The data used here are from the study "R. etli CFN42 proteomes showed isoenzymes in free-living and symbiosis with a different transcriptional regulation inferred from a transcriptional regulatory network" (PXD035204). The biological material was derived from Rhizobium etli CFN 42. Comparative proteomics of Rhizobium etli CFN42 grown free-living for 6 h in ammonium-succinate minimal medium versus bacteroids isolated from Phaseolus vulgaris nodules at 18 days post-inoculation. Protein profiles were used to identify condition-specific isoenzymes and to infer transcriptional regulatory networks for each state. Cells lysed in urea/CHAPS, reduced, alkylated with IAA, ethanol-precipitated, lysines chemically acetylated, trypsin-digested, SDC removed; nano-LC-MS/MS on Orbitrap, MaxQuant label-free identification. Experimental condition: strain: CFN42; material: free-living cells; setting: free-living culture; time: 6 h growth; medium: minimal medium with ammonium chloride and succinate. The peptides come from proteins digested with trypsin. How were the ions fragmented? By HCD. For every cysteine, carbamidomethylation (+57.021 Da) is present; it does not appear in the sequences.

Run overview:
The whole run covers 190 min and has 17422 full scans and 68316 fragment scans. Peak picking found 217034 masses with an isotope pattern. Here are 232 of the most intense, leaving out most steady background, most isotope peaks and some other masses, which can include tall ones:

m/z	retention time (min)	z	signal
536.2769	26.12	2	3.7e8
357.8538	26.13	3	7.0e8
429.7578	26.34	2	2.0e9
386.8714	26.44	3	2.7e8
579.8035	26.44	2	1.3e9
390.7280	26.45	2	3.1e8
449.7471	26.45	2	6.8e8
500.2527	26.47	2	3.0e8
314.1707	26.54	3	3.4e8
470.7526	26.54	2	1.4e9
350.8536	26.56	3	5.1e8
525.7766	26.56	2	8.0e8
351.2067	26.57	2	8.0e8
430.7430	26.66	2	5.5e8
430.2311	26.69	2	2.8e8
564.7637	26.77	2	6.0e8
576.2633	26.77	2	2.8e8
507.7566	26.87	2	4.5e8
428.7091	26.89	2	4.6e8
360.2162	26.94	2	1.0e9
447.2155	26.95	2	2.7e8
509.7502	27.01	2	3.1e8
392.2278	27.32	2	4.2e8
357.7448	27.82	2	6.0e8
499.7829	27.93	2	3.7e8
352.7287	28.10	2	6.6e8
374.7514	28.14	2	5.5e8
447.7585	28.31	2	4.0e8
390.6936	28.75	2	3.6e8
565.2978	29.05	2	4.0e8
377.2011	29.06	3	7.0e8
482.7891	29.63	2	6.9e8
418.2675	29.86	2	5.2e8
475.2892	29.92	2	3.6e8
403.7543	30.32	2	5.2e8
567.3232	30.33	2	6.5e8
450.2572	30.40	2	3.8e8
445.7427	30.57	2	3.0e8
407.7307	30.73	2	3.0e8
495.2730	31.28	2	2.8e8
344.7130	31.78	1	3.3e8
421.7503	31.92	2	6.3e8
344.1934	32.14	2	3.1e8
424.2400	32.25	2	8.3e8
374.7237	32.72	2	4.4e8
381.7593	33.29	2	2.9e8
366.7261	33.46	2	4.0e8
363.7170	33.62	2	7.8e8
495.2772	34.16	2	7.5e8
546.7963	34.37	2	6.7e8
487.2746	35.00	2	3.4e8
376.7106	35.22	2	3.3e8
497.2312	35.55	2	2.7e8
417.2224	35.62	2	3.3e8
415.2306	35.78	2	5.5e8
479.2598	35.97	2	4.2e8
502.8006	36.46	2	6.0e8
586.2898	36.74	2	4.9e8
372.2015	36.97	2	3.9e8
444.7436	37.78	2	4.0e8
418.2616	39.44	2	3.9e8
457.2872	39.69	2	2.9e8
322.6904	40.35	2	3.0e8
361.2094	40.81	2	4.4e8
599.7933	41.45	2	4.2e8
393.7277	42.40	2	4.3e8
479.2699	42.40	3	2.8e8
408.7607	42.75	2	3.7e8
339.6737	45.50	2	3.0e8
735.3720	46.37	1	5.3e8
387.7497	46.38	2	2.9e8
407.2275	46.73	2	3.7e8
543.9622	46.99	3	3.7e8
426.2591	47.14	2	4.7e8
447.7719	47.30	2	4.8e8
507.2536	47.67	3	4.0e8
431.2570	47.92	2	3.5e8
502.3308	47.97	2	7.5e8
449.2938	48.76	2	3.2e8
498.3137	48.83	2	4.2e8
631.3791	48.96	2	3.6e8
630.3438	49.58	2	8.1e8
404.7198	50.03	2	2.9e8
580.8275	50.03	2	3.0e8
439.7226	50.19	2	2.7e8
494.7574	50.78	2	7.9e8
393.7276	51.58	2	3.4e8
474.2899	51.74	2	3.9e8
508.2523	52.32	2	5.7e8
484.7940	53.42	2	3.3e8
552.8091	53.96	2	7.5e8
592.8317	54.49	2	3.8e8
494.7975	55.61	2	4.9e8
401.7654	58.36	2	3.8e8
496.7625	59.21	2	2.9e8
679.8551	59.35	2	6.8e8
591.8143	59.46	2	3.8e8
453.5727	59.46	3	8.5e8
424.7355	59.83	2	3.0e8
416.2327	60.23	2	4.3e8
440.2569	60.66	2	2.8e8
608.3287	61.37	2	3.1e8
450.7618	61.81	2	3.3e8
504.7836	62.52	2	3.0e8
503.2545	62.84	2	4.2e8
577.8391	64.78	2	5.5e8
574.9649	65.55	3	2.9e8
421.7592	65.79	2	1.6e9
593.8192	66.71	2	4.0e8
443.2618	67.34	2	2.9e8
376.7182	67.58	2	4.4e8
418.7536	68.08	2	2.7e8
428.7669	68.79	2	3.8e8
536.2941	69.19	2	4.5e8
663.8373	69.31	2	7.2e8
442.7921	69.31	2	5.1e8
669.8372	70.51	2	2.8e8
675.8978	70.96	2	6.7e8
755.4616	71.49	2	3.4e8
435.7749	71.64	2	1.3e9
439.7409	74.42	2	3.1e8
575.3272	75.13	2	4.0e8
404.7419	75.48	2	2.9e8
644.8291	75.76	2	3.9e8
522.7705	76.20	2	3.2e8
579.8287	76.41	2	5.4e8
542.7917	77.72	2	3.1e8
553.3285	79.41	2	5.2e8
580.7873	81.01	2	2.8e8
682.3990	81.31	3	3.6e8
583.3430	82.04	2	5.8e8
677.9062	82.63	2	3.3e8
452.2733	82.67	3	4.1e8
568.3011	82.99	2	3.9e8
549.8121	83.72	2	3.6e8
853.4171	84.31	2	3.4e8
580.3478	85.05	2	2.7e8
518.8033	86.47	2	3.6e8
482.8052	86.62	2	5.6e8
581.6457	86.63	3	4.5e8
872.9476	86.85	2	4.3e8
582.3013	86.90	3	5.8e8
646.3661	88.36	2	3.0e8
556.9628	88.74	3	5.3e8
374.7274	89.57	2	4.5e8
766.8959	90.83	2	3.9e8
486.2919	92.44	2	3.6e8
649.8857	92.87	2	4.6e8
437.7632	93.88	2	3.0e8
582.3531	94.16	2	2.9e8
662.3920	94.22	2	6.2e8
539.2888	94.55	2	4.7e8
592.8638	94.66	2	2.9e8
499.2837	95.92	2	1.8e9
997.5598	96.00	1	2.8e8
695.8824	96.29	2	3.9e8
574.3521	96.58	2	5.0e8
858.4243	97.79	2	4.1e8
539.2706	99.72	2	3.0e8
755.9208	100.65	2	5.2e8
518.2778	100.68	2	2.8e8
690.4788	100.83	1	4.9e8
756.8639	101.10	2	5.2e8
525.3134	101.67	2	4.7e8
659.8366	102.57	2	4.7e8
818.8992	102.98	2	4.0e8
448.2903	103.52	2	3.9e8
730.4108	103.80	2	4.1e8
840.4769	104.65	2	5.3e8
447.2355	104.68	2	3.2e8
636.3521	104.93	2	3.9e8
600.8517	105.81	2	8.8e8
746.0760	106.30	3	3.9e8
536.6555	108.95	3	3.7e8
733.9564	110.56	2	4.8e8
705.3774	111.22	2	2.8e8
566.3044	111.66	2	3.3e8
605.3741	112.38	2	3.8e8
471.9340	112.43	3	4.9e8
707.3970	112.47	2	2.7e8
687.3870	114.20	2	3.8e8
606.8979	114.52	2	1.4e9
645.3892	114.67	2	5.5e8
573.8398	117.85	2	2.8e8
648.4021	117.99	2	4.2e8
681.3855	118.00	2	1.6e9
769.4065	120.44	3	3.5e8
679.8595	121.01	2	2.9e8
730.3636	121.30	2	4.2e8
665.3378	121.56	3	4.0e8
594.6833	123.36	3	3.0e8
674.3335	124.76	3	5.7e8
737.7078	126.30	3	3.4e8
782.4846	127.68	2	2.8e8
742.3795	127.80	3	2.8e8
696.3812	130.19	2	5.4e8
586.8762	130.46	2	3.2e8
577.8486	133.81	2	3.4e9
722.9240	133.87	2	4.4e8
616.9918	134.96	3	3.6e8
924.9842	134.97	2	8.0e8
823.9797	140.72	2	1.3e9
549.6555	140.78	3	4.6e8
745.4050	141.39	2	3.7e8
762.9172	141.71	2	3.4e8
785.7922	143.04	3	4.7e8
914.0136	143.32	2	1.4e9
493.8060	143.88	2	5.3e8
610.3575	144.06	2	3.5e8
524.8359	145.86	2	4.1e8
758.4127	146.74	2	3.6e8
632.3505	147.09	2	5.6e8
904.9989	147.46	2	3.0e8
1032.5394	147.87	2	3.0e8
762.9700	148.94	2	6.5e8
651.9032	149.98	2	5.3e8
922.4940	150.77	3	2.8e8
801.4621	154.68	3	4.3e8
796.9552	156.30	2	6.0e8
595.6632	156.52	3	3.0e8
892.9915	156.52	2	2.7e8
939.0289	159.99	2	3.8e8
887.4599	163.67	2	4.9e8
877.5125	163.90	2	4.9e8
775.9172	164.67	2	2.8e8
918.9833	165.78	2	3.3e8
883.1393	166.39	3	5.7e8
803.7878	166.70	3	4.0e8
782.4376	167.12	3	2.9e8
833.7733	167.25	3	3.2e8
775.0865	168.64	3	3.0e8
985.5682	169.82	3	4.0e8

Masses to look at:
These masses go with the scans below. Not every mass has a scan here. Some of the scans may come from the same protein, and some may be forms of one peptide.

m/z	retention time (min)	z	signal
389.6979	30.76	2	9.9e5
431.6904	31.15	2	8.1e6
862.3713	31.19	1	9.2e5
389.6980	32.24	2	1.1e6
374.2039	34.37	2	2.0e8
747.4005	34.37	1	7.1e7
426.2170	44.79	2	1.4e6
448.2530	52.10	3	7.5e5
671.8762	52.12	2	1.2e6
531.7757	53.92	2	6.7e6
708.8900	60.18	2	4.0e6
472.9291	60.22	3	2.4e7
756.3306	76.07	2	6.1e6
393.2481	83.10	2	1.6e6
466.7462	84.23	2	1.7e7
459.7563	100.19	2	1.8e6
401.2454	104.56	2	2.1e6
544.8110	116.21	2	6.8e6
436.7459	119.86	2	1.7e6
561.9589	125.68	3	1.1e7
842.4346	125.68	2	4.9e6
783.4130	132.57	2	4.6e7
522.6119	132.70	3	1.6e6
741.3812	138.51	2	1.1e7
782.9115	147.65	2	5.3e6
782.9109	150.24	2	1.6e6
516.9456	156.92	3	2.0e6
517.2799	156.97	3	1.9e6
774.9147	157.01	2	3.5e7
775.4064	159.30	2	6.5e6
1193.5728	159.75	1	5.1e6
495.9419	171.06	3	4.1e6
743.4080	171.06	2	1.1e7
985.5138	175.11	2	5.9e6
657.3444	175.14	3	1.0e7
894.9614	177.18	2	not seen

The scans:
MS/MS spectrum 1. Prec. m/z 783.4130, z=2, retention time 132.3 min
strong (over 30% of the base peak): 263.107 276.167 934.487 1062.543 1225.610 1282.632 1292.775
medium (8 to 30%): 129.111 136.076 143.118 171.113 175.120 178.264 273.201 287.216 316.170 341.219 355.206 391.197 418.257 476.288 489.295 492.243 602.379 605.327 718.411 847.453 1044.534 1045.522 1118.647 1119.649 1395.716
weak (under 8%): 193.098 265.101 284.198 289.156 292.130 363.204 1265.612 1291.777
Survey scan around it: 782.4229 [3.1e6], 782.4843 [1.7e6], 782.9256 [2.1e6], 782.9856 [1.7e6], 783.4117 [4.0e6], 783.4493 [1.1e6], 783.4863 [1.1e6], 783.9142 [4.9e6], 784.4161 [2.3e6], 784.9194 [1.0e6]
Interpreted peaks: {"imm Y": 136.076, "a2": 143.118, "b2": 171.113, "y1": 175.120, "y2": 276.167, "b3": 284.198, "int YQ": 292.130, "b4": 341.219, "y3": 391.197, "y4": 492.243, "y5": 605.327, "y6": 718.411, "y7": 847.453, "y8": 934.487, "y9-H2O": 1044.534, "y9-NH3": 1045.522, "y9": 1062.543, "y10": 1225.610, "y11-NH3": 1265.612, "y11": 1282.632, "y12": 1395.716}
Rank 1: GLIGYQSELLTDTR, 99%
Protein: Large ribosomal subunit assembly factor BipA (typA, Q2K3C5)

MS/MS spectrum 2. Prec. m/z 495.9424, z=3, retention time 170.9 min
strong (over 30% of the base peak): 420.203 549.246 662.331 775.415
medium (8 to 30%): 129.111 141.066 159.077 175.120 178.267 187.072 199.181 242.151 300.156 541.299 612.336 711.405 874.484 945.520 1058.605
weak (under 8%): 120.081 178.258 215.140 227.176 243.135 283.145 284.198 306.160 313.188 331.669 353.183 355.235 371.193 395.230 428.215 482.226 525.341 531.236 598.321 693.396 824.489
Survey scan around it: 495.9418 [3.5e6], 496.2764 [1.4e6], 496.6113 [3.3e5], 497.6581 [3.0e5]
Interpreted peaks: {"a2": 159.077, "y1": 175.120, "b2": 187.072, "int LI-CO": 199.181, "int EL-CO": 215.140, "int LI": 227.176, "int LQ": 242.151, "int EL": 243.135, "int LAV": 284.198, "b3": 300.156, "y2": 306.160, "int QLA": 313.188, "y5^2": 331.669, "int ELQ-H2O": 353.183, "int LQL": 355.235, "int ELQ": 371.193, "y3": 420.203, "b4": 428.215, "y4-H2O": 531.236, "b5": 541.299, "y4": 549.246, "b6": 612.336, "y5": 662.331, "b7-H2O": 693.396, "b7": 711.405, "y6": 775.415, "b8": 824.489, "y7": 874.484, "y8": 945.520, "y9": 1058.605}
Rank 1: GELQLAVLIENMR, 99%
Protein: Large ribosomal subunit assembly factor BipA (typA, Q2K3C5)

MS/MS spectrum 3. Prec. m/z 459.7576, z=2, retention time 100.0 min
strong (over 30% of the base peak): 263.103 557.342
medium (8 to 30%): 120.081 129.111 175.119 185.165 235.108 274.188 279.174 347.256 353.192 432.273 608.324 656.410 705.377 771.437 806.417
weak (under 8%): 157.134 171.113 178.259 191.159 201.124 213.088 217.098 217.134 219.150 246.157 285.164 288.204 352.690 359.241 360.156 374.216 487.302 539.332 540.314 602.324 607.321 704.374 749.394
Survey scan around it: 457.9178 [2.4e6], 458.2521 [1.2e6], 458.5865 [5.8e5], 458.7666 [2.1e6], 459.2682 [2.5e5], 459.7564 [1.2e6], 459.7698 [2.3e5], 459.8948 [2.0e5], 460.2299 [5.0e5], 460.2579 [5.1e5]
Interpreted peaks: {"imm F": 120.081, "y1": 175.119, "a2": 235.108, "b2": 263.103, "y5^2": 279.174, "y2": 288.204, "y3": 359.241, "y5-H2O": 539.332, "y5-NH3": 540.314, "y5": 557.342, "y6": 656.410, "y7": 771.437}
Rank 1: FDVPTAIR, 99%
Protein: Hypothetical conserved protein (RHE_PE00102, Q2K097)
Likely co-fragmented peptide: IGFDIAGAR/2 at m/z 460.25, with b2 171.113, y2 246.157, y4 374.216, y5 487.302, y6 602.324, y7 749.394, y8 806.417

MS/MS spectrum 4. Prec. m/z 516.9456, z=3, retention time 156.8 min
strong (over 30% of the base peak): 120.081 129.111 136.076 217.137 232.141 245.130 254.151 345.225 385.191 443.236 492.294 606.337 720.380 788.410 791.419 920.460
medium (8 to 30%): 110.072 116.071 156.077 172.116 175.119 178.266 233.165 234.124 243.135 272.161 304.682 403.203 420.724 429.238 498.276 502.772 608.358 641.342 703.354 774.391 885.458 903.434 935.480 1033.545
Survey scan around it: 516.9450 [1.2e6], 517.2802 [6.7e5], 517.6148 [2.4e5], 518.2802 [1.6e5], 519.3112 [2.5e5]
Interpreted peaks: {"imm F": 120.081, "y1": 175.119, "a2": 217.137, "y2": 232.141, "int LE": 243.135, "b2": 245.130, "int IGT-H2O": 254.151, "int IGT": 272.161, "y3": 345.225, "b4-H2O": 385.191, "b4": 403.203, "y4": 492.294, "b5-H2O": 498.276, "y5": 606.337, "y6-NH3": 703.354, "y6": 720.380, "y7-NH3": 774.391, "y7": 791.419, "y8-NH3": 903.434, "y8": 920.460, "y9": 1033.545}
Rank 1: MIGTILEANNFLGR, 99%
Protein: Large ribosomal subunit assembly factor BipA (typA, Q2K3C5)

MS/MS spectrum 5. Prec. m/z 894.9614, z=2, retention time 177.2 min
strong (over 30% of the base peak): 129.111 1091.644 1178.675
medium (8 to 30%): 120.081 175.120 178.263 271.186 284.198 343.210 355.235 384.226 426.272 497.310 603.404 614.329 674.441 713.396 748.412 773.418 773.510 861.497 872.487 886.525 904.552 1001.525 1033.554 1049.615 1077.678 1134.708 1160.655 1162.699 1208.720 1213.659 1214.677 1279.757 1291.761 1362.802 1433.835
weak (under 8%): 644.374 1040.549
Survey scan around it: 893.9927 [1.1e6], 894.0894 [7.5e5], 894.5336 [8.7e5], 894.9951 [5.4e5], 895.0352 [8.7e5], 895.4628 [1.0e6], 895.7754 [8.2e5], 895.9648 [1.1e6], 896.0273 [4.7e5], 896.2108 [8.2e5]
Interpreted peaks: {"y1": 175.120, "y6": 644.374, "y7": 773.418, "y8": 872.487, "y9": 1001.525}
Rank 1: VVDDKEVEVEIAEGVR with an M+3 precursor, 85%
Protein: Sec translocon accessory complex subunit YajC (yajC, Q2K962)

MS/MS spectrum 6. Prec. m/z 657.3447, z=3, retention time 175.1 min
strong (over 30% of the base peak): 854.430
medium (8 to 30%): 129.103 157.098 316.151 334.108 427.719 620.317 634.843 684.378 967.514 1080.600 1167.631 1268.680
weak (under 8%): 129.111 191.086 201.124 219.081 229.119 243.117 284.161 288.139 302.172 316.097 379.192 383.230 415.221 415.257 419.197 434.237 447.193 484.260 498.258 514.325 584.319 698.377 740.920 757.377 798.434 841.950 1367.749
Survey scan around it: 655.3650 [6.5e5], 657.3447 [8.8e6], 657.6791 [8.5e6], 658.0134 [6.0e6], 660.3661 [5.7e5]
Interpreted peaks: {"a2": 129.103, "b2": 157.098, "int MS-CO": 191.086, "int VT": 201.124, "int MS": 219.081, "int DI": 229.119, "int TSL-H2O": 284.161, "b3": 288.139, "int TSL": 302.172, "int MSD-H2O": 316.097, "int SDI": 316.151, "int MSD": 334.108, "y6^2": 379.192, "int SDIV": 415.221, "int TSLL": 415.257, "y7^2": 427.719, "y4": 434.237, "int MSDI": 447.193, "y8^2": 484.260, "y10^2": 584.319, "y5": 620.317, "y11^2": 634.843, "y12^2": 684.378, "y13^2": 740.920, "y6": 757.377, "y14^2": 798.434, "y15^2": 841.950, "y7": 854.430, "y8": 967.514, "y9": 1080.600, "y10": 1167.631, "y11": 1268.680, "y12": 1367.749}
Rank 1: GVMSDIVTSLLPHWTGTR, 99%
Protein: Hypothetical conserved protein (RHE_PE00346, Q2K0Y5)

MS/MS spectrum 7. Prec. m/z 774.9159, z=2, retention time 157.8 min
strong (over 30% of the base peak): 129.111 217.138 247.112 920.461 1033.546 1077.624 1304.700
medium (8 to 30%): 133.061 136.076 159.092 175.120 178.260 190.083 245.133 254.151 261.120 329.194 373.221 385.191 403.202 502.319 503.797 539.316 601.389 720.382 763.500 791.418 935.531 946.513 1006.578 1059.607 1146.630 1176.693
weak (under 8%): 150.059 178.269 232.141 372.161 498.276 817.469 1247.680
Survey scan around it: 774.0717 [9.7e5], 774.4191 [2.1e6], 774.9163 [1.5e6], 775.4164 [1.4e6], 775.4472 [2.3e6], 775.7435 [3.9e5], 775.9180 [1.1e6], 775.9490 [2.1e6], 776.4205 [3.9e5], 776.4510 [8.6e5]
Same neutral mass as scan 4, in a different charge state. Shared peaks include that scan's b2, b4, y1, y2, y6, y7, y8 and y9.
Interpreted peaks: {"y1": 175.120, "a2": 217.138, "y2": 232.141, "b2": 245.133, "b4-H2O": 385.191, "b4": 403.202, "b5-H2O": 498.276, "y6": 720.382, "y7": 791.418, "y8": 920.461, "y9": 1033.546, "y10": 1146.630, "y11": 1247.680, "y12": 1304.700}
Rank 1: MIGTILEANNFLGR, 99%
Protein: Large ribosomal subunit assembly factor BipA (typA, Q2K3C5)

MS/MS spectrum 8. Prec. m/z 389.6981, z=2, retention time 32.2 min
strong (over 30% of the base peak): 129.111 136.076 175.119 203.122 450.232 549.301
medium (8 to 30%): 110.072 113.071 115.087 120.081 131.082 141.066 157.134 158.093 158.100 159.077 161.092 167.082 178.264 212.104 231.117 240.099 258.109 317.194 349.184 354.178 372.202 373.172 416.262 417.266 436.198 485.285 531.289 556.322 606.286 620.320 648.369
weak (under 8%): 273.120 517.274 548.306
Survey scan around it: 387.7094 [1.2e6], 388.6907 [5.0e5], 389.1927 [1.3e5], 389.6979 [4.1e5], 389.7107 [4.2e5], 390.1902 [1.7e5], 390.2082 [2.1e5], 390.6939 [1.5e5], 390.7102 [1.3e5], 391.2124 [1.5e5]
Interpreted peaks: {"a2": 131.082, "b2-H2O": 141.066, "y1-NH3": 158.093, "b2": 159.077, "y1": 175.119, "b3-H2O": 212.104, "y3-CH4SO": 372.202, "y3": 436.198, "y4-CH4SO": 485.285, "y5-CH4SO": 556.322, "y5": 620.320}
Rank 1: GTAIM(+15.99)NR, 80%
Protein: Large ribosomal subunit assembly factor BipA (typA, Q2K3C5), if the peptide is right

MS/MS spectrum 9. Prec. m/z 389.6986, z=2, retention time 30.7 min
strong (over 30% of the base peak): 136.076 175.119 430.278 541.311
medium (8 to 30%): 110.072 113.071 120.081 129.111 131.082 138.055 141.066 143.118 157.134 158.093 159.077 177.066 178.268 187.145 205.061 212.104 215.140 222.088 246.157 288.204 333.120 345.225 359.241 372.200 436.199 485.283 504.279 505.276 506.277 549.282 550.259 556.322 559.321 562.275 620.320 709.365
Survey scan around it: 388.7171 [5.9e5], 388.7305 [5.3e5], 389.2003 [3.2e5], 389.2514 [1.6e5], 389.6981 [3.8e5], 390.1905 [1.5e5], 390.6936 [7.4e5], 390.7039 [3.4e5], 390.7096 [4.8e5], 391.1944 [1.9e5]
Interpreted peaks: {"a2": 131.082, "b2-H2O": 141.066, "y1-NH3": 158.093, "b2": 159.077, "y1": 175.119, "b3-H2O": 212.104, "y3-CH4SO": 372.200, "y3": 436.199, "y4-CH4SO": 485.283, "y4": 549.282, "y5-CH4SO": 556.322, "y5": 620.320}
Rank 1: GTAIM(+15.99)NR, 98%
Protein: Large ribosomal subunit assembly factor BipA (typA, Q2K3C5)

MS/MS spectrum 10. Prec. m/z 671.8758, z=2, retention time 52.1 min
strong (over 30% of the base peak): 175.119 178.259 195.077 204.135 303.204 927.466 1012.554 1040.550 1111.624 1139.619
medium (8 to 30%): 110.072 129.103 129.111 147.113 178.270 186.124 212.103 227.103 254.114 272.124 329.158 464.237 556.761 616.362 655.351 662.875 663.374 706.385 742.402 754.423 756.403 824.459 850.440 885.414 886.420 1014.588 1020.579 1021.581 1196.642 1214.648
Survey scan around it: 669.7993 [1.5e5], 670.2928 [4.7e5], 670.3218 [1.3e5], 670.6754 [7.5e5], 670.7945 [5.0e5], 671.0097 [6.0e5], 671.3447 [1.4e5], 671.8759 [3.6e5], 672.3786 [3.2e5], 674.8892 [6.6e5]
Interpreted peaks: {"y1-H2O": 129.103, "y1": 147.113, "y2-H2O": 186.124, "y2": 204.135, "y3": 303.204, "b3": 329.158, "b10^2": 464.237, "b6": 655.351, "precursor-H2O^2": 662.875, "b7": 756.403, "b10": 927.466, "a11": 1012.554, "y11": 1014.588, "b11": 1040.550, "a12": 1111.624, "b12": 1139.619, "b13": 1196.642}
Rank 1: RGDQVVTGGGLVGK, 99%
Protein: Sec translocon accessory complex subunit YajC (yajC, Q2K962)

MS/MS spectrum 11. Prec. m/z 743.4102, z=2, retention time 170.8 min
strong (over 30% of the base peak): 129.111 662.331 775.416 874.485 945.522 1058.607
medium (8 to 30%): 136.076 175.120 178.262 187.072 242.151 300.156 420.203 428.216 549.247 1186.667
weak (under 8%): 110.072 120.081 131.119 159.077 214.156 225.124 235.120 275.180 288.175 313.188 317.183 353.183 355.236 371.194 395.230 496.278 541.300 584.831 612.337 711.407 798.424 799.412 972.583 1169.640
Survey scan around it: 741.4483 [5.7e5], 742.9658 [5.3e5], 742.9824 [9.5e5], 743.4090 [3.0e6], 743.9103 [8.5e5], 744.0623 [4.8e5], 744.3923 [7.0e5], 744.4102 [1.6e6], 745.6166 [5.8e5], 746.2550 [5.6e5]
The same neutral mass as scan 2, in a different charge state and at about the same time. Recurring here: scan 2's y1, y3, y4, y5, y6, y7, y8 and y9.
Interpreted peaks: {"a2": 159.077, "y1": 175.120, "b2": 187.072, "int LQ-CO": 214.156, "int LQ": 242.151, "b3": 300.156, "int QLA": 313.188, "int ELQ-H2O": 353.183, "int LQL": 355.236, "int ELQ": 371.194, "y3": 420.203, "b4": 428.216, "b5": 541.300, "y4": 549.247, "y10-H2O^2": 584.831, "b6": 612.337, "y5": 662.331, "b7": 711.407, "y6": 775.416, "y7": 874.485, "y8": 945.522, "y9": 1058.607, "y10-NH3": 1169.640, "y10": 1186.667}
Rank 1: GELQLAVLIENMR, 99%
Protein: Large ribosomal subunit assembly factor BipA (typA, Q2K3C5)

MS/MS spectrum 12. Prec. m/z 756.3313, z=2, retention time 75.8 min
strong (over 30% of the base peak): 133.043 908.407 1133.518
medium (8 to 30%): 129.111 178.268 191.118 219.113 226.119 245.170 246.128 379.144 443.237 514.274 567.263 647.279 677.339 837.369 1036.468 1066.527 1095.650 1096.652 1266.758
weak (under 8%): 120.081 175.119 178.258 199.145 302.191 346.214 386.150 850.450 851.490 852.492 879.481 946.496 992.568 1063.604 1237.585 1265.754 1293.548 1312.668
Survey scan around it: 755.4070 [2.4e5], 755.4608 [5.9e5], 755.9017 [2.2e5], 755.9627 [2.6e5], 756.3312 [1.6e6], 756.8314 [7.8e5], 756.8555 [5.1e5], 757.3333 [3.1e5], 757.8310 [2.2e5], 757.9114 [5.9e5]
Interpreted peaks: {"imm F": 120.081, "imm C(cam)": 133.043, "y1": 175.119, "a2": 191.118, "b2": 219.113, "int PQ": 226.119, "b3": 379.144, "int CPQ": 386.150, "y5": 443.237, "y6": 514.274, "y11^2": 567.263, "y12^2": 647.279, "y7": 677.339, "y8": 837.369, "y9": 908.407, "y10": 1036.468, "y11": 1133.518, "y12": 1293.548}
Rank 1: AFCPQACYAGGPGR, 99%
Protein: Hypothetical conserved protein (RHE_PE00346, Q2K0Y5)

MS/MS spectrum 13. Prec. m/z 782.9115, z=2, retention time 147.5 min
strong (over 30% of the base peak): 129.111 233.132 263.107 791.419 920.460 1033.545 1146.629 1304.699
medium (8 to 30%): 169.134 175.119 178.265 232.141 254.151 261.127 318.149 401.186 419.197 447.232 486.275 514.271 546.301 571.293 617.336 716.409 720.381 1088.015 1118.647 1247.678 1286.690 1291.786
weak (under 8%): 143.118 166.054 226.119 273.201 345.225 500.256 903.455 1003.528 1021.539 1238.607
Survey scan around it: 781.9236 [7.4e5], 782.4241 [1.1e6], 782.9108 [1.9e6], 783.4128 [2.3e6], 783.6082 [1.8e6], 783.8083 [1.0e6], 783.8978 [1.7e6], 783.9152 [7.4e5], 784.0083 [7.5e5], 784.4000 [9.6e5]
Relative to scan 7, the neutral mass is about 15.99 Da heavier. Shared peaks include scan 7's y2, y6, y7, y8, y9, y10, y11 and y12. Moved by the same mass: that scan's b2 to 261.127, b4 to 419.197.
Interpreted peaks: {"y1": 175.119, "y2": 232.141, "a2": 233.132, "b3-CH4SO": 254.151, "b2": 261.127, "b3": 318.149, "y3": 345.225, "b4-H2O": 401.186, "b4": 419.197, "b5-H2O": 514.271, "y6": 720.381, "y7": 791.419, "y8": 920.460, "y9": 1033.545, "y10": 1146.629, "y11": 1247.678, "y12-H2O": 1286.690, "y12": 1304.699}
Rank 1: M(+15.99)IGTILEANNFLGR, 99%
Protein: Large ribosomal subunit assembly factor BipA (typA, Q2K3C5)

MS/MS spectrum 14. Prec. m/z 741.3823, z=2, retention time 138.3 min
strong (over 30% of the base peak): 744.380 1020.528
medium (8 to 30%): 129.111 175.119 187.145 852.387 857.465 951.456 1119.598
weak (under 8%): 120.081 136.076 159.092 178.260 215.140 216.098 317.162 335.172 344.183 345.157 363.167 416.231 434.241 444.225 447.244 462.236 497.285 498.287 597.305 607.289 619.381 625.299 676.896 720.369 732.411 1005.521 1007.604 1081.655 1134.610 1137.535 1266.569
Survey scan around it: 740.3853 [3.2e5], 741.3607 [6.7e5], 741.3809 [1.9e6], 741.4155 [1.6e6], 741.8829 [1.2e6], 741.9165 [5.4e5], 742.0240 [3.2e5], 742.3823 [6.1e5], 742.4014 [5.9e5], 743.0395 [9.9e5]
Interpreted peaks: {"imm F": 120.081, "imm Y": 136.076, "imm W": 159.092, "y1": 175.119, "b3": 216.098, "a4": 335.172, "b4-H2O": 345.157, "b4": 363.167, "a5": 434.241, "b5-H2O": 444.225, "b5": 462.236, "a6": 597.305, "b6-H2O": 607.289, "b6": 625.299, "b7-H2O": 720.369, "y7": 744.380, "y8": 857.465, "y9": 1020.528, "y10": 1119.598}
Rank 1: AGSFVYIPAGSAWR, 90%
Protein: Hypothetical conserved protein (RHE_PE00346, Q2K0Y5)

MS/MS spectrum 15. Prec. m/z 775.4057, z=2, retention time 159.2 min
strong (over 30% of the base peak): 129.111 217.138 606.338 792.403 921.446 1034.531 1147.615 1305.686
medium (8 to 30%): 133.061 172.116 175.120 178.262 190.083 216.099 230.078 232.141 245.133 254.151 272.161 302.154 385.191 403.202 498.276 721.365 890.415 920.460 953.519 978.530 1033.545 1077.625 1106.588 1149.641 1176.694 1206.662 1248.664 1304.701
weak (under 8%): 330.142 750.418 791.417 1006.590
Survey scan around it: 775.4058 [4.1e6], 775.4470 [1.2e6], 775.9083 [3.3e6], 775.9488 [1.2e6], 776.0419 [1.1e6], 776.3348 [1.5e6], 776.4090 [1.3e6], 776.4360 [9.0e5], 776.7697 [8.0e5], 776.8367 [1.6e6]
Relative to scan 7, this peptide measures about 0.98 Da heavier. The peaks in common include scan 7's b2, b4, y1 and y2. Shifted by that mass: scan 7's y6 to 721.365, y7 to 792.403, y8 to 921.446, y9 to 1034.531, y10 to 1147.615.
Interpreted peaks: {"y1": 175.120, "a2": 217.138, "int N(+0.98)N": 230.078, "y2": 232.141, "b2": 245.133, "int IGT-H2O": 254.151, "int IGT": 272.161, "b3": 302.154, "b4-H2O": 385.191, "b4": 403.202, "b5-H2O": 498.276, "y5": 606.338, "y6": 721.365, "y7": 792.403, "y8": 921.446, "y9": 1034.531, "y10": 1147.615, "y11": 1248.664, "y12": 1305.686}
Rank 1: MIGTILEAN(+0.98)NFLGR, 95%
Protein: Large ribosomal subunit assembly factor BipA (typA, Q2K3C5)

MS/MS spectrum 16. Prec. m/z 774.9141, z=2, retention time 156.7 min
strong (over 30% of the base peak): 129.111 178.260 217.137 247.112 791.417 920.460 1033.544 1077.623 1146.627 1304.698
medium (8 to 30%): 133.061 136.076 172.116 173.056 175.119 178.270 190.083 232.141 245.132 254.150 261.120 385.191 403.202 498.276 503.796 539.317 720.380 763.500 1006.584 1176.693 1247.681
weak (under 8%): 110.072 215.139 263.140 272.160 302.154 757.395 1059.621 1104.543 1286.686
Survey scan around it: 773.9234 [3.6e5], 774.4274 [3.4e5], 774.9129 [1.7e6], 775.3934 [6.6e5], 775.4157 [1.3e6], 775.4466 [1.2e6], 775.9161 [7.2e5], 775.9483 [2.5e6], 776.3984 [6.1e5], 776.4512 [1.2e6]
Same neutral mass as scan 4, in a different charge state and at about the same time. Recurring here: that scan's b2, b4, y1, y2, y6, y7, y8 and y9.
Interpreted peaks: {"y1": 175.119, "int TI": 215.139, "a2": 217.137, "y2": 232.141, "b2": 245.132, "int IGT-H2O": 254.150, "int IGT": 272.160, "b3": 302.154, "b4-H2O": 385.191, "b4": 403.202, "b5-H2O": 498.276, "y6": 720.380, "y7": 791.417, "y8": 920.460, "y9": 1033.544, "y10": 1146.627, "y11": 1247.681, "y12-H2O": 1286.686, "y12": 1304.698}
Rank 1: MIGTILEANNFLGR, 99%
Protein: Large ribosomal subunit assembly factor BipA (typA, Q2K3C5)

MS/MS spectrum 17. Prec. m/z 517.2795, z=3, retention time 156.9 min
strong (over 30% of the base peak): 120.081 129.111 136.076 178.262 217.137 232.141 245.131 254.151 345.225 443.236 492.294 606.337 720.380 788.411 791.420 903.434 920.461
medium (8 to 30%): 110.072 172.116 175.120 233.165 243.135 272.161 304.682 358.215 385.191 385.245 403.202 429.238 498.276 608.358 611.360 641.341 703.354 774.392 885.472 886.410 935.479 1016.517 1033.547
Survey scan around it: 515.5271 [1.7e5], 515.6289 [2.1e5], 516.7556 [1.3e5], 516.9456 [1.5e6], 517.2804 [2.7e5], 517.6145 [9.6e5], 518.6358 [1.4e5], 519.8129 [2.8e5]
Interpreted peaks: {"imm F": 120.081, "y1": 175.120, "a2": 217.137, "y2": 232.141, "int LE": 243.135, "b2": 245.131, "int IGT-H2O": 254.151, "int IGT": 272.161, "y3": 345.225, "b4-H2O": 385.191, "int IGTI": 385.245, "b4": 403.202, "y4": 492.294, "b5-H2O": 498.276, "y5": 606.337, "b6-H2O": 611.360, "y6-NH3": 703.354, "y6": 720.380, "y7-NH3": 774.392, "y7": 791.420, "y8-NH3": 903.434, "y8": 920.461, "y9-NH3": 1016.517, "y9": 1033.547}
Rank 1: MIGTILEANNFLGR with an M+1 precursor, 99%
Protein: Large ribosomal subunit assembly factor BipA (typA, Q2K3C5)

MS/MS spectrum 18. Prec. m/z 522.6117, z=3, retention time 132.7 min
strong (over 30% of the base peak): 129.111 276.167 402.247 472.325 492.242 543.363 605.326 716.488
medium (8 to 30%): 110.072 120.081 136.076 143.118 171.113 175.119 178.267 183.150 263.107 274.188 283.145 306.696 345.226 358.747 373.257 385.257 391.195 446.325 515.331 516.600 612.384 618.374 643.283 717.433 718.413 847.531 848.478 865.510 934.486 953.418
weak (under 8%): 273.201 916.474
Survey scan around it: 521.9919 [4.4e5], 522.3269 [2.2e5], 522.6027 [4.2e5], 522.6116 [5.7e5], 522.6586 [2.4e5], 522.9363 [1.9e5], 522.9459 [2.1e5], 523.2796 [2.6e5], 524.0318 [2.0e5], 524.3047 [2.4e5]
The same neutral mass as scan 1, in a different charge state and at about the same time. Shared peaks include that scan's b2, y1, y2, y3, y4, y5, y6 and y8.
Interpreted peaks: {"imm Y": 136.076, "a2": 143.118, "b2": 171.113, "y1": 175.119, "y2": 276.167, "y3": 391.195, "y4": 492.242, "y5": 605.326, "y6": 718.413, "y8-H2O": 916.474, "y8": 934.486}
Rank 1: GLIGYQSELLTDTR, 99%
Protein: Large ribosomal subunit assembly factor BipA (typA, Q2K3C5)

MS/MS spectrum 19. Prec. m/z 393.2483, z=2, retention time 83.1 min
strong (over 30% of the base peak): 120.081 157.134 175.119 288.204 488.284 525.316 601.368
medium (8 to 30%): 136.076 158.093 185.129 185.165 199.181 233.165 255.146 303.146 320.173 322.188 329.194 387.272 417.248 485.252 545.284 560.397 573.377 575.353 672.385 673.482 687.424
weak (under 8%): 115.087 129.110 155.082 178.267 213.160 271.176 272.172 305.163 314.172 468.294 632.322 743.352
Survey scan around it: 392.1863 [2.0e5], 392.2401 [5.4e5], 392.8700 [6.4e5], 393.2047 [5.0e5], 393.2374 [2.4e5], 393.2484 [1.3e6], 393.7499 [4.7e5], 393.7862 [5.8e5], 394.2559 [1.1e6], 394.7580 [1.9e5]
Interpreted peaks: {"a2": 157.134, "y1-NH3": 158.093, "y1": 175.119, "b2": 185.129, "y2-NH3": 271.176, "y2": 288.204, "int LAE": 314.172, "y3": 417.248, "y4": 488.284, "y5": 601.368}
Rank 1: ALLAEIR, 35%; or ALIAELR, 35%; or AILAELR, 15%; or IALAELR, 15%
Protein: Two-component nodulation response regulator protein (nodW, Q2K1E2)

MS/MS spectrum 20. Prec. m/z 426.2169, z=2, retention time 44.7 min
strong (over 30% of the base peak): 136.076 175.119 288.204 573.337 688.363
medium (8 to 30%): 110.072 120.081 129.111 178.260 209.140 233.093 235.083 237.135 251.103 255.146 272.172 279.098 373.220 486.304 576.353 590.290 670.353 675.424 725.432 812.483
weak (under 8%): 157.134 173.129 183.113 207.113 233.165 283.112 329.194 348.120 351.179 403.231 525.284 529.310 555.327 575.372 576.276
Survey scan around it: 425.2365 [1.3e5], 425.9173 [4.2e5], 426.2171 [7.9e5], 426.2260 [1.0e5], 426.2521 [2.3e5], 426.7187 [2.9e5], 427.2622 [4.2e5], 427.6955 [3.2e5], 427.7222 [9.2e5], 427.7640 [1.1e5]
Interpreted peaks: {"imm Y": 136.076, "y1": 175.119, "a2": 251.103, "y2-NH3": 255.146, "y2": 272.172, "b2": 279.098, "b3-H2O": 348.120, "y3": 373.220, "y4": 486.304, "y5-H2O": 555.327, "y5": 573.337, "y6-H2O": 670.353, "y6": 688.363}
Rank 1: YDSLTPR, 99%
Protein: Two-component nodulation response regulator protein (nodW, Q2K1E2)

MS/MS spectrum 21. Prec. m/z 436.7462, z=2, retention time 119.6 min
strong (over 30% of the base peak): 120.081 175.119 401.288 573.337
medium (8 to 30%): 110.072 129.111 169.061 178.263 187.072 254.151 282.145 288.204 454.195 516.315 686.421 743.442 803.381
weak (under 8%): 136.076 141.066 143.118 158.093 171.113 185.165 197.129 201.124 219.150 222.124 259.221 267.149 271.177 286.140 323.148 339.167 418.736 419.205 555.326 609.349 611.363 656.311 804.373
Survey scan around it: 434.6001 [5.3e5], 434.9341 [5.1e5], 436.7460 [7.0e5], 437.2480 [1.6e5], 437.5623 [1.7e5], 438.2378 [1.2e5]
Interpreted peaks: {"int GL-CO": 143.118, "y1-NH3": 158.093, "b2-H2O": 169.061, "int GL": 171.113, "y1": 175.119, "b2": 187.072, "y2-NH3": 271.177, "b3-H2O": 282.145, "int LGD": 286.140, "y2": 288.204, "b4-H2O": 339.167, "y3": 401.288, "b5-H2O": 454.195, "y4": 516.315, "y5-H2O": 555.326, "y5": 573.337, "y6": 686.421, "y7": 743.442}
Rank 1: EGLGDLLR, 99%
Protein: Two-component nodulation response regulator protein (nodW, Q2K1E2)

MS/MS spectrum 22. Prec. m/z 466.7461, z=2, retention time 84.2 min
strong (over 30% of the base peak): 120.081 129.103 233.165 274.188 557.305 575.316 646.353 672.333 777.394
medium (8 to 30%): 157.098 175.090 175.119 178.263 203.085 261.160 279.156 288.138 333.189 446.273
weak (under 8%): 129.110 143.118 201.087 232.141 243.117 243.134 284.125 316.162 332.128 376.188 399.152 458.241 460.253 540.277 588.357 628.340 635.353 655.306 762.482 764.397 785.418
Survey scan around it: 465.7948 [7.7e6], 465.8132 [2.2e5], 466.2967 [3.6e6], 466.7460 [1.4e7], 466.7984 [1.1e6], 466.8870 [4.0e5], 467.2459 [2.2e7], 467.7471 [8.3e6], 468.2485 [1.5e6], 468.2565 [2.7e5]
Interpreted peaks: {"imm F": 120.081, "y1": 175.119, "a2": 233.165, "b2": 261.160, "y2": 274.188, "y5^2": 279.156, "int DPA": 284.125, "b3": 376.188, "int DPAD": 399.152, "y4": 460.253, "y5-NH3": 540.277, "y5": 557.305, "y6-NH3": 655.306, "y6": 672.333, "y7": 785.418}
Rank 1: FIDPADVR, 99%
Protein: Hypothetical conserved protein (RHE_PE00346, Q2K0Y5)

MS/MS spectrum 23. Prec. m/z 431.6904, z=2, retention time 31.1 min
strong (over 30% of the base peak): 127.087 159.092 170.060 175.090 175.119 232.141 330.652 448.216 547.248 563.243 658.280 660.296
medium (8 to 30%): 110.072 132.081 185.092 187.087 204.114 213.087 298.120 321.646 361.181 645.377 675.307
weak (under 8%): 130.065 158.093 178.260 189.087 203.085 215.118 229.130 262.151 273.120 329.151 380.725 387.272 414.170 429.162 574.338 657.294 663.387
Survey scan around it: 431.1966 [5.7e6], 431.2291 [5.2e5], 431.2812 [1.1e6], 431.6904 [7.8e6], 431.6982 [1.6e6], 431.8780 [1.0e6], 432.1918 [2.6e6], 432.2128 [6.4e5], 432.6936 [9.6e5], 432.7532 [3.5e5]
Interpreted peaks: {"y1-NH3": 158.093, "a2": 175.090, "y1": 175.119, "int PD-CO": 185.092, "b2": 203.085, "int PD": 213.087, "y2": 232.141, "y5-H2O^2": 273.120, "y6-H2O^2": 321.646, "y6^2": 330.652, "int PDTD": 429.162, "y4": 448.216, "y5": 563.243, "y6": 660.296}
Rank 1: AMPDTDGR, 98%
Protein: Hypothetical conserved protein (RHE_PE00346, Q2K0Y5)

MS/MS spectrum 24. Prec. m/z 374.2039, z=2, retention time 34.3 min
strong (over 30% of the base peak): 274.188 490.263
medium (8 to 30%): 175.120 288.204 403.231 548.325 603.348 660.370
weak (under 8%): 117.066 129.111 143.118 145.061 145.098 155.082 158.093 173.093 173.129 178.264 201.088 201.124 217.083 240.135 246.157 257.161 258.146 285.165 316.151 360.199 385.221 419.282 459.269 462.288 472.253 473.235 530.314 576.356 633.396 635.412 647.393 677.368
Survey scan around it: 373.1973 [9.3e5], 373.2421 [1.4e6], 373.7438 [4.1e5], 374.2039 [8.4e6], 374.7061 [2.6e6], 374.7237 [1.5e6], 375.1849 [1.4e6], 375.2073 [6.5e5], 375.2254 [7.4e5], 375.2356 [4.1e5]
Interpreted peaks: {"a2": 117.066, "b2": 145.061, "y1-NH3": 158.093, "int IS-CO": 173.129, "y1": 175.120, "int IS": 201.124, "int SE": 217.083, "b3-H2O": 240.135, "y2-NH3": 257.161, "b3": 258.146, "y2": 274.188, "int SEV": 316.151, "y3-H2O": 385.221, "y3": 403.231, "y4-H2O": 472.253, "y4-NH3": 473.235, "y4": 490.263, "y5": 603.348, "y6": 660.370}
Rank 1: SGISEVR, 99%
Protein: Sec translocon accessory complex subunit YajC (yajC, Q2K962)

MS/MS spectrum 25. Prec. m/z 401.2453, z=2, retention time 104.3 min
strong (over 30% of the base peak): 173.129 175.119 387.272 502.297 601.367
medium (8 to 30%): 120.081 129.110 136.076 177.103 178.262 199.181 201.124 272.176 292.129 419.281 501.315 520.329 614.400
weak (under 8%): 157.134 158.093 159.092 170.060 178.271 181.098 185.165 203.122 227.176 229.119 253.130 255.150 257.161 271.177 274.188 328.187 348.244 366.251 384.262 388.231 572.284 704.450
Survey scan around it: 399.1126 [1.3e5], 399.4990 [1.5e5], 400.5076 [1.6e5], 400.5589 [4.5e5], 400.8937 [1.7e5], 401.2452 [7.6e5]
Interpreted peaks: {"y1-NH3": 158.093, "a2": 173.129, "y1": 175.119, "b2": 201.124, "int DL": 229.119, "y2-NH3": 257.161, "y2": 274.188, "int LVD": 328.187, "y3": 387.272, "y4": 502.297, "y5": 601.367}
Rank 1: SLVDLVR, 98%
Protein: Two-component nodulation response regulator protein (nodW, Q2K1E2)

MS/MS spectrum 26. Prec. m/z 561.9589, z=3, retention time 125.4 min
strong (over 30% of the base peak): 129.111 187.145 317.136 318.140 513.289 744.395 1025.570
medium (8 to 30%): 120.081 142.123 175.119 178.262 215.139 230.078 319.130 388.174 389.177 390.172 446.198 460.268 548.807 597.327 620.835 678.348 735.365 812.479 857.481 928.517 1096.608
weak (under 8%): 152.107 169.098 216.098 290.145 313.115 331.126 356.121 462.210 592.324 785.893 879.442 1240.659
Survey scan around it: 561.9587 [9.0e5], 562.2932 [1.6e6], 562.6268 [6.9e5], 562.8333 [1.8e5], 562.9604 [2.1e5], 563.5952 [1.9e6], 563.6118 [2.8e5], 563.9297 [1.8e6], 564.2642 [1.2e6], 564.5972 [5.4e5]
Interpreted peaks: {"imm F": 120.081, "int AP": 169.098, "y1": 175.119, "a2": 187.145, "b2": 215.139, "int TN": 216.098, "int ND": 230.078, "int TND-H2O": 313.115, "int TND": 331.126, "y3": 460.268, "y8^2": 513.289, "y9^2": 548.807, "y10^2": 592.324, "y4": 597.327, "y11^2": 620.835, "y12^2": 678.348, "y13^2": 735.365, "y5": 744.395, "y14^2": 785.893, "y6": 857.481, "y7": 928.517, "y8": 1025.570, "y9": 1096.608, "y11": 1240.659}
Rank 1: LTNDGSAPAIFHWVR, 99%
Protein: Hypothetical conserved protein (RHE_PE00346, Q2K0Y5)

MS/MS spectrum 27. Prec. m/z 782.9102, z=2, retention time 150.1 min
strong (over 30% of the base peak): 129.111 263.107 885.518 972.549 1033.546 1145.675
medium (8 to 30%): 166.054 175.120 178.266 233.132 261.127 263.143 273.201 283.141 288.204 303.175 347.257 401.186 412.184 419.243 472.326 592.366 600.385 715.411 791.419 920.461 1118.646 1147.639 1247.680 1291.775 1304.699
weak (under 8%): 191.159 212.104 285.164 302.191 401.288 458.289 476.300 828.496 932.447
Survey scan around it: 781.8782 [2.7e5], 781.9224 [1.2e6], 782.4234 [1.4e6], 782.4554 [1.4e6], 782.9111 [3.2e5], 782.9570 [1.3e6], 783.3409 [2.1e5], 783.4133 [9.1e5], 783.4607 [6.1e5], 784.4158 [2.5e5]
The same precursor as scan 13, but 3 min later. Recurring here: that scan's b2, y1, y7, y8, y9, y11 and y12.
Interpreted peaks: {"y1": 175.120, "a2": 233.132, "b2": 261.127, "b4-H2O": 401.186, "y7": 791.419, "y8": 920.461, "y9": 1033.546, "y11": 1247.680, "y12": 1304.699}
Rank 1: M(+15.99)IGTILEANNFLGR, 90%
Protein: Large ribosomal subunit assembly factor BipA (typA, Q2K3C5)

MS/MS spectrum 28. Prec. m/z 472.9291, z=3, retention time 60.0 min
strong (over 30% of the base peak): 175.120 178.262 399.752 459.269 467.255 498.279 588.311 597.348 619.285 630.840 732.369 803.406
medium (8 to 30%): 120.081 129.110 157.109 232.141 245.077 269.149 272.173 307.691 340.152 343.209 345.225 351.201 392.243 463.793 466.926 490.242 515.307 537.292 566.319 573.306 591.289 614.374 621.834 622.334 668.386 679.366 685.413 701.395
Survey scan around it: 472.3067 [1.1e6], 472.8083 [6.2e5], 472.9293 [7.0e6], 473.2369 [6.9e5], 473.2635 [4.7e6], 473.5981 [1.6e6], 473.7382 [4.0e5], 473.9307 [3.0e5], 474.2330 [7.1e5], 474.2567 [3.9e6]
Interpreted peaks: {"imm F": 120.081, "y1-H2O": 157.109, "y1": 175.120, "y2": 272.173, "y5^2": 307.691, "y6^2": 343.209, "y7^2": 399.752, "precursor-H2O^3": 466.926, "precursor-NH3^3": 467.255, "b4": 490.242, "y4-NH3": 498.279, "y4": 515.307, "y10^2": 566.319, "b10^2": 573.306, "a5": 591.289, "y5-NH3": 597.348, "y5": 614.374, "b5": 619.285, "b11^2": 621.834, "b11^2 iso1": 622.334, "y11^2": 630.840, "y6-NH3": 668.386, "y6": 685.413, "b6": 732.369, "b7": 803.406}
Rank 1: REGFELAVSRPR, 99%
Protein: Large ribosomal subunit assembly factor BipA (typA, Q2K3C5)

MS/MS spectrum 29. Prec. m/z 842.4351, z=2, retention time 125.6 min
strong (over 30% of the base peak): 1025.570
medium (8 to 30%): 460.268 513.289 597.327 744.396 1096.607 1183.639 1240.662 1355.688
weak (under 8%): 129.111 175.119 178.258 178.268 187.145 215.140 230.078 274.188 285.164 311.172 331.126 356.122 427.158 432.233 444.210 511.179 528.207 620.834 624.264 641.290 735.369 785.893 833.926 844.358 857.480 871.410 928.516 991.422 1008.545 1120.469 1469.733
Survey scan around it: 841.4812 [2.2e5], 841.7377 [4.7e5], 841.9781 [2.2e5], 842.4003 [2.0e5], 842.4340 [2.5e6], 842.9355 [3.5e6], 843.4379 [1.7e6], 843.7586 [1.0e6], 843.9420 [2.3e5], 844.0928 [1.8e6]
Same neutral mass as scan 26, in a different charge state and at about the same time. Recurring here: scan 26's y7, y8, y8^2, y9, y11, y11^2, y13^2 and y14^2.
Interpreted peaks: {"y1": 175.119, "a2": 187.145, "b2": 215.140, "int ND": 230.078, "y2": 274.188, "b3-H2O": 311.172, "int TND": 331.126, "b4": 444.210, "y3": 460.268, "y8^2": 513.289, "y4": 597.327, "y11^2": 620.834, "b7-H2O": 641.290, "y13^2": 735.369, "y5": 744.396, "y14^2": 785.893, "precursor-NH3^2": 833.926, "y6": 857.480, "y7": 928.516, "y8-NH3": 1008.545, "y8": 1025.570, "y9": 1096.607, "y10": 1183.639, "y11": 1240.662, "y12": 1355.688, "y13": 1469.733}
Rank 1: LTNDGSAPAIFHWVR, 99%
Protein: Hypothetical conserved protein (RHE_PE00346, Q2K0Y5)

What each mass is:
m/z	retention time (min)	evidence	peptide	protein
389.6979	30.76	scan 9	GTAIM(+15.99)NR	typA
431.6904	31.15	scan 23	AMPDTDGR	Hypothetical conserved protein (Q2K0Y5)
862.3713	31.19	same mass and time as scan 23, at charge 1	AMPDTDGR	Hypothetical conserved protein (Q2K0Y5)
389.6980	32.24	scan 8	GTAIM(+15.99)NR (uncertain)	typA, if the peptide is right
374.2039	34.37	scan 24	SGISEVR	yajC
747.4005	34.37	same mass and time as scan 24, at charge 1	SGISEVR	yajC
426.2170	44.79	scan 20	YDSLTPR	nodW
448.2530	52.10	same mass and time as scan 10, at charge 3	RGDQVVTGGGLVGK	yajC
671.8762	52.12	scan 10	RGDQVVTGGGLVGK	yajC
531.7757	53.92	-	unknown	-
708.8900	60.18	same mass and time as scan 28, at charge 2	REGFELAVSRPR	typA
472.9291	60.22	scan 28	REGFELAVSRPR	typA
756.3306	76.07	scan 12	AFCPQACYAGGPGR	Hypothetical conserved protein (Q2K0Y5)
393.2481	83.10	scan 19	ALLAEIR (I or L uncertain)	nodW
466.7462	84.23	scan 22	FIDPADVR	Hypothetical conserved protein (Q2K0Y5)
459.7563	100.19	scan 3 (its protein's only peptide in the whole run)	FDVPTAIR	Hypothetical conserved protein (Q2K097) (rests on one peptide)
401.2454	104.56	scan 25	SLVDLVR	nodW
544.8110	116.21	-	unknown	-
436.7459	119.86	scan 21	EGLGDLLR	nodW
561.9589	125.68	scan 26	LTNDGSAPAIFHWVR	Hypothetical conserved protein (Q2K0Y5)
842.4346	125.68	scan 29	LTNDGSAPAIFHWVR	Hypothetical conserved protein (Q2K0Y5)
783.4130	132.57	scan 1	GLIGYQSELLTDTR	typA
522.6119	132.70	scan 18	GLIGYQSELLTDTR	typA
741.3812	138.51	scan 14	AGSFVYIPAGSAWR	Hypothetical conserved protein (Q2K0Y5)
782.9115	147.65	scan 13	M(+15.99)IGTILEANNFLGR	typA
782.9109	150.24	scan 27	M(+15.99)IGTILEANNFLGR	typA
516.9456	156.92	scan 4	MIGTILEANNFLGR	typA
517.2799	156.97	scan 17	MIGTILEANNFLGR with an M+1 precursor	typA
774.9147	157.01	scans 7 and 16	MIGTILEANNFLGR	typA
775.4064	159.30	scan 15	MIGTILEAN(+0.98)NFLGR	typA
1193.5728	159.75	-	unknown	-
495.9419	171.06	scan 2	GELQLAVLIENMR	typA
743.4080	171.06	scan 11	GELQLAVLIENMR	typA
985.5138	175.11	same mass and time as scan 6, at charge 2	GVMSDIVTSLLPHWTGTR	Hypothetical conserved protein (Q2K0Y5)
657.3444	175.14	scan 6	GVMSDIVTSLLPHWTGTR	Hypothetical conserved protein (Q2K0Y5)
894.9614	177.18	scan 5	VVDDKEVEVEIAEGVR with an M+3 precursor	yajC

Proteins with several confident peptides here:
- Scans 1, 2, 4, 7, 9, 11, 13, 15, 16, 17, 18, 27 and 28: 5 peptides of Large ribosomal subunit assembly factor BipA (typA, Q2K3C5). These scans cover residues 205-218, 361-385 and 447-467 of its 606 residues. Scan 8 may belong here too.
- Scans 5, 10 and 24: 3 peptides of Sec translocon accessory complex subunit YajC (yajC, Q2K962). These scans cover residues 60-73, 77-92 and 98-104 of its 115 residues.
- Scans 6, 12, 14, 22, 23, 26 and 29: 6 peptides of Hypothetical conserved protein (RHE_PE00346, Q2K0Y5). These scans cover residues 36-53, 114-142, 168-175, 181-188 and 244-257 of its 273 residues.
- Scans 19, 20, 21 and 25: 4 peptides of Two-component nodulation response regulator protein (nodW, Q2K1E2). These scans cover residues 16-23, 129-135, 138-144 and 187-193 of its 208 residues.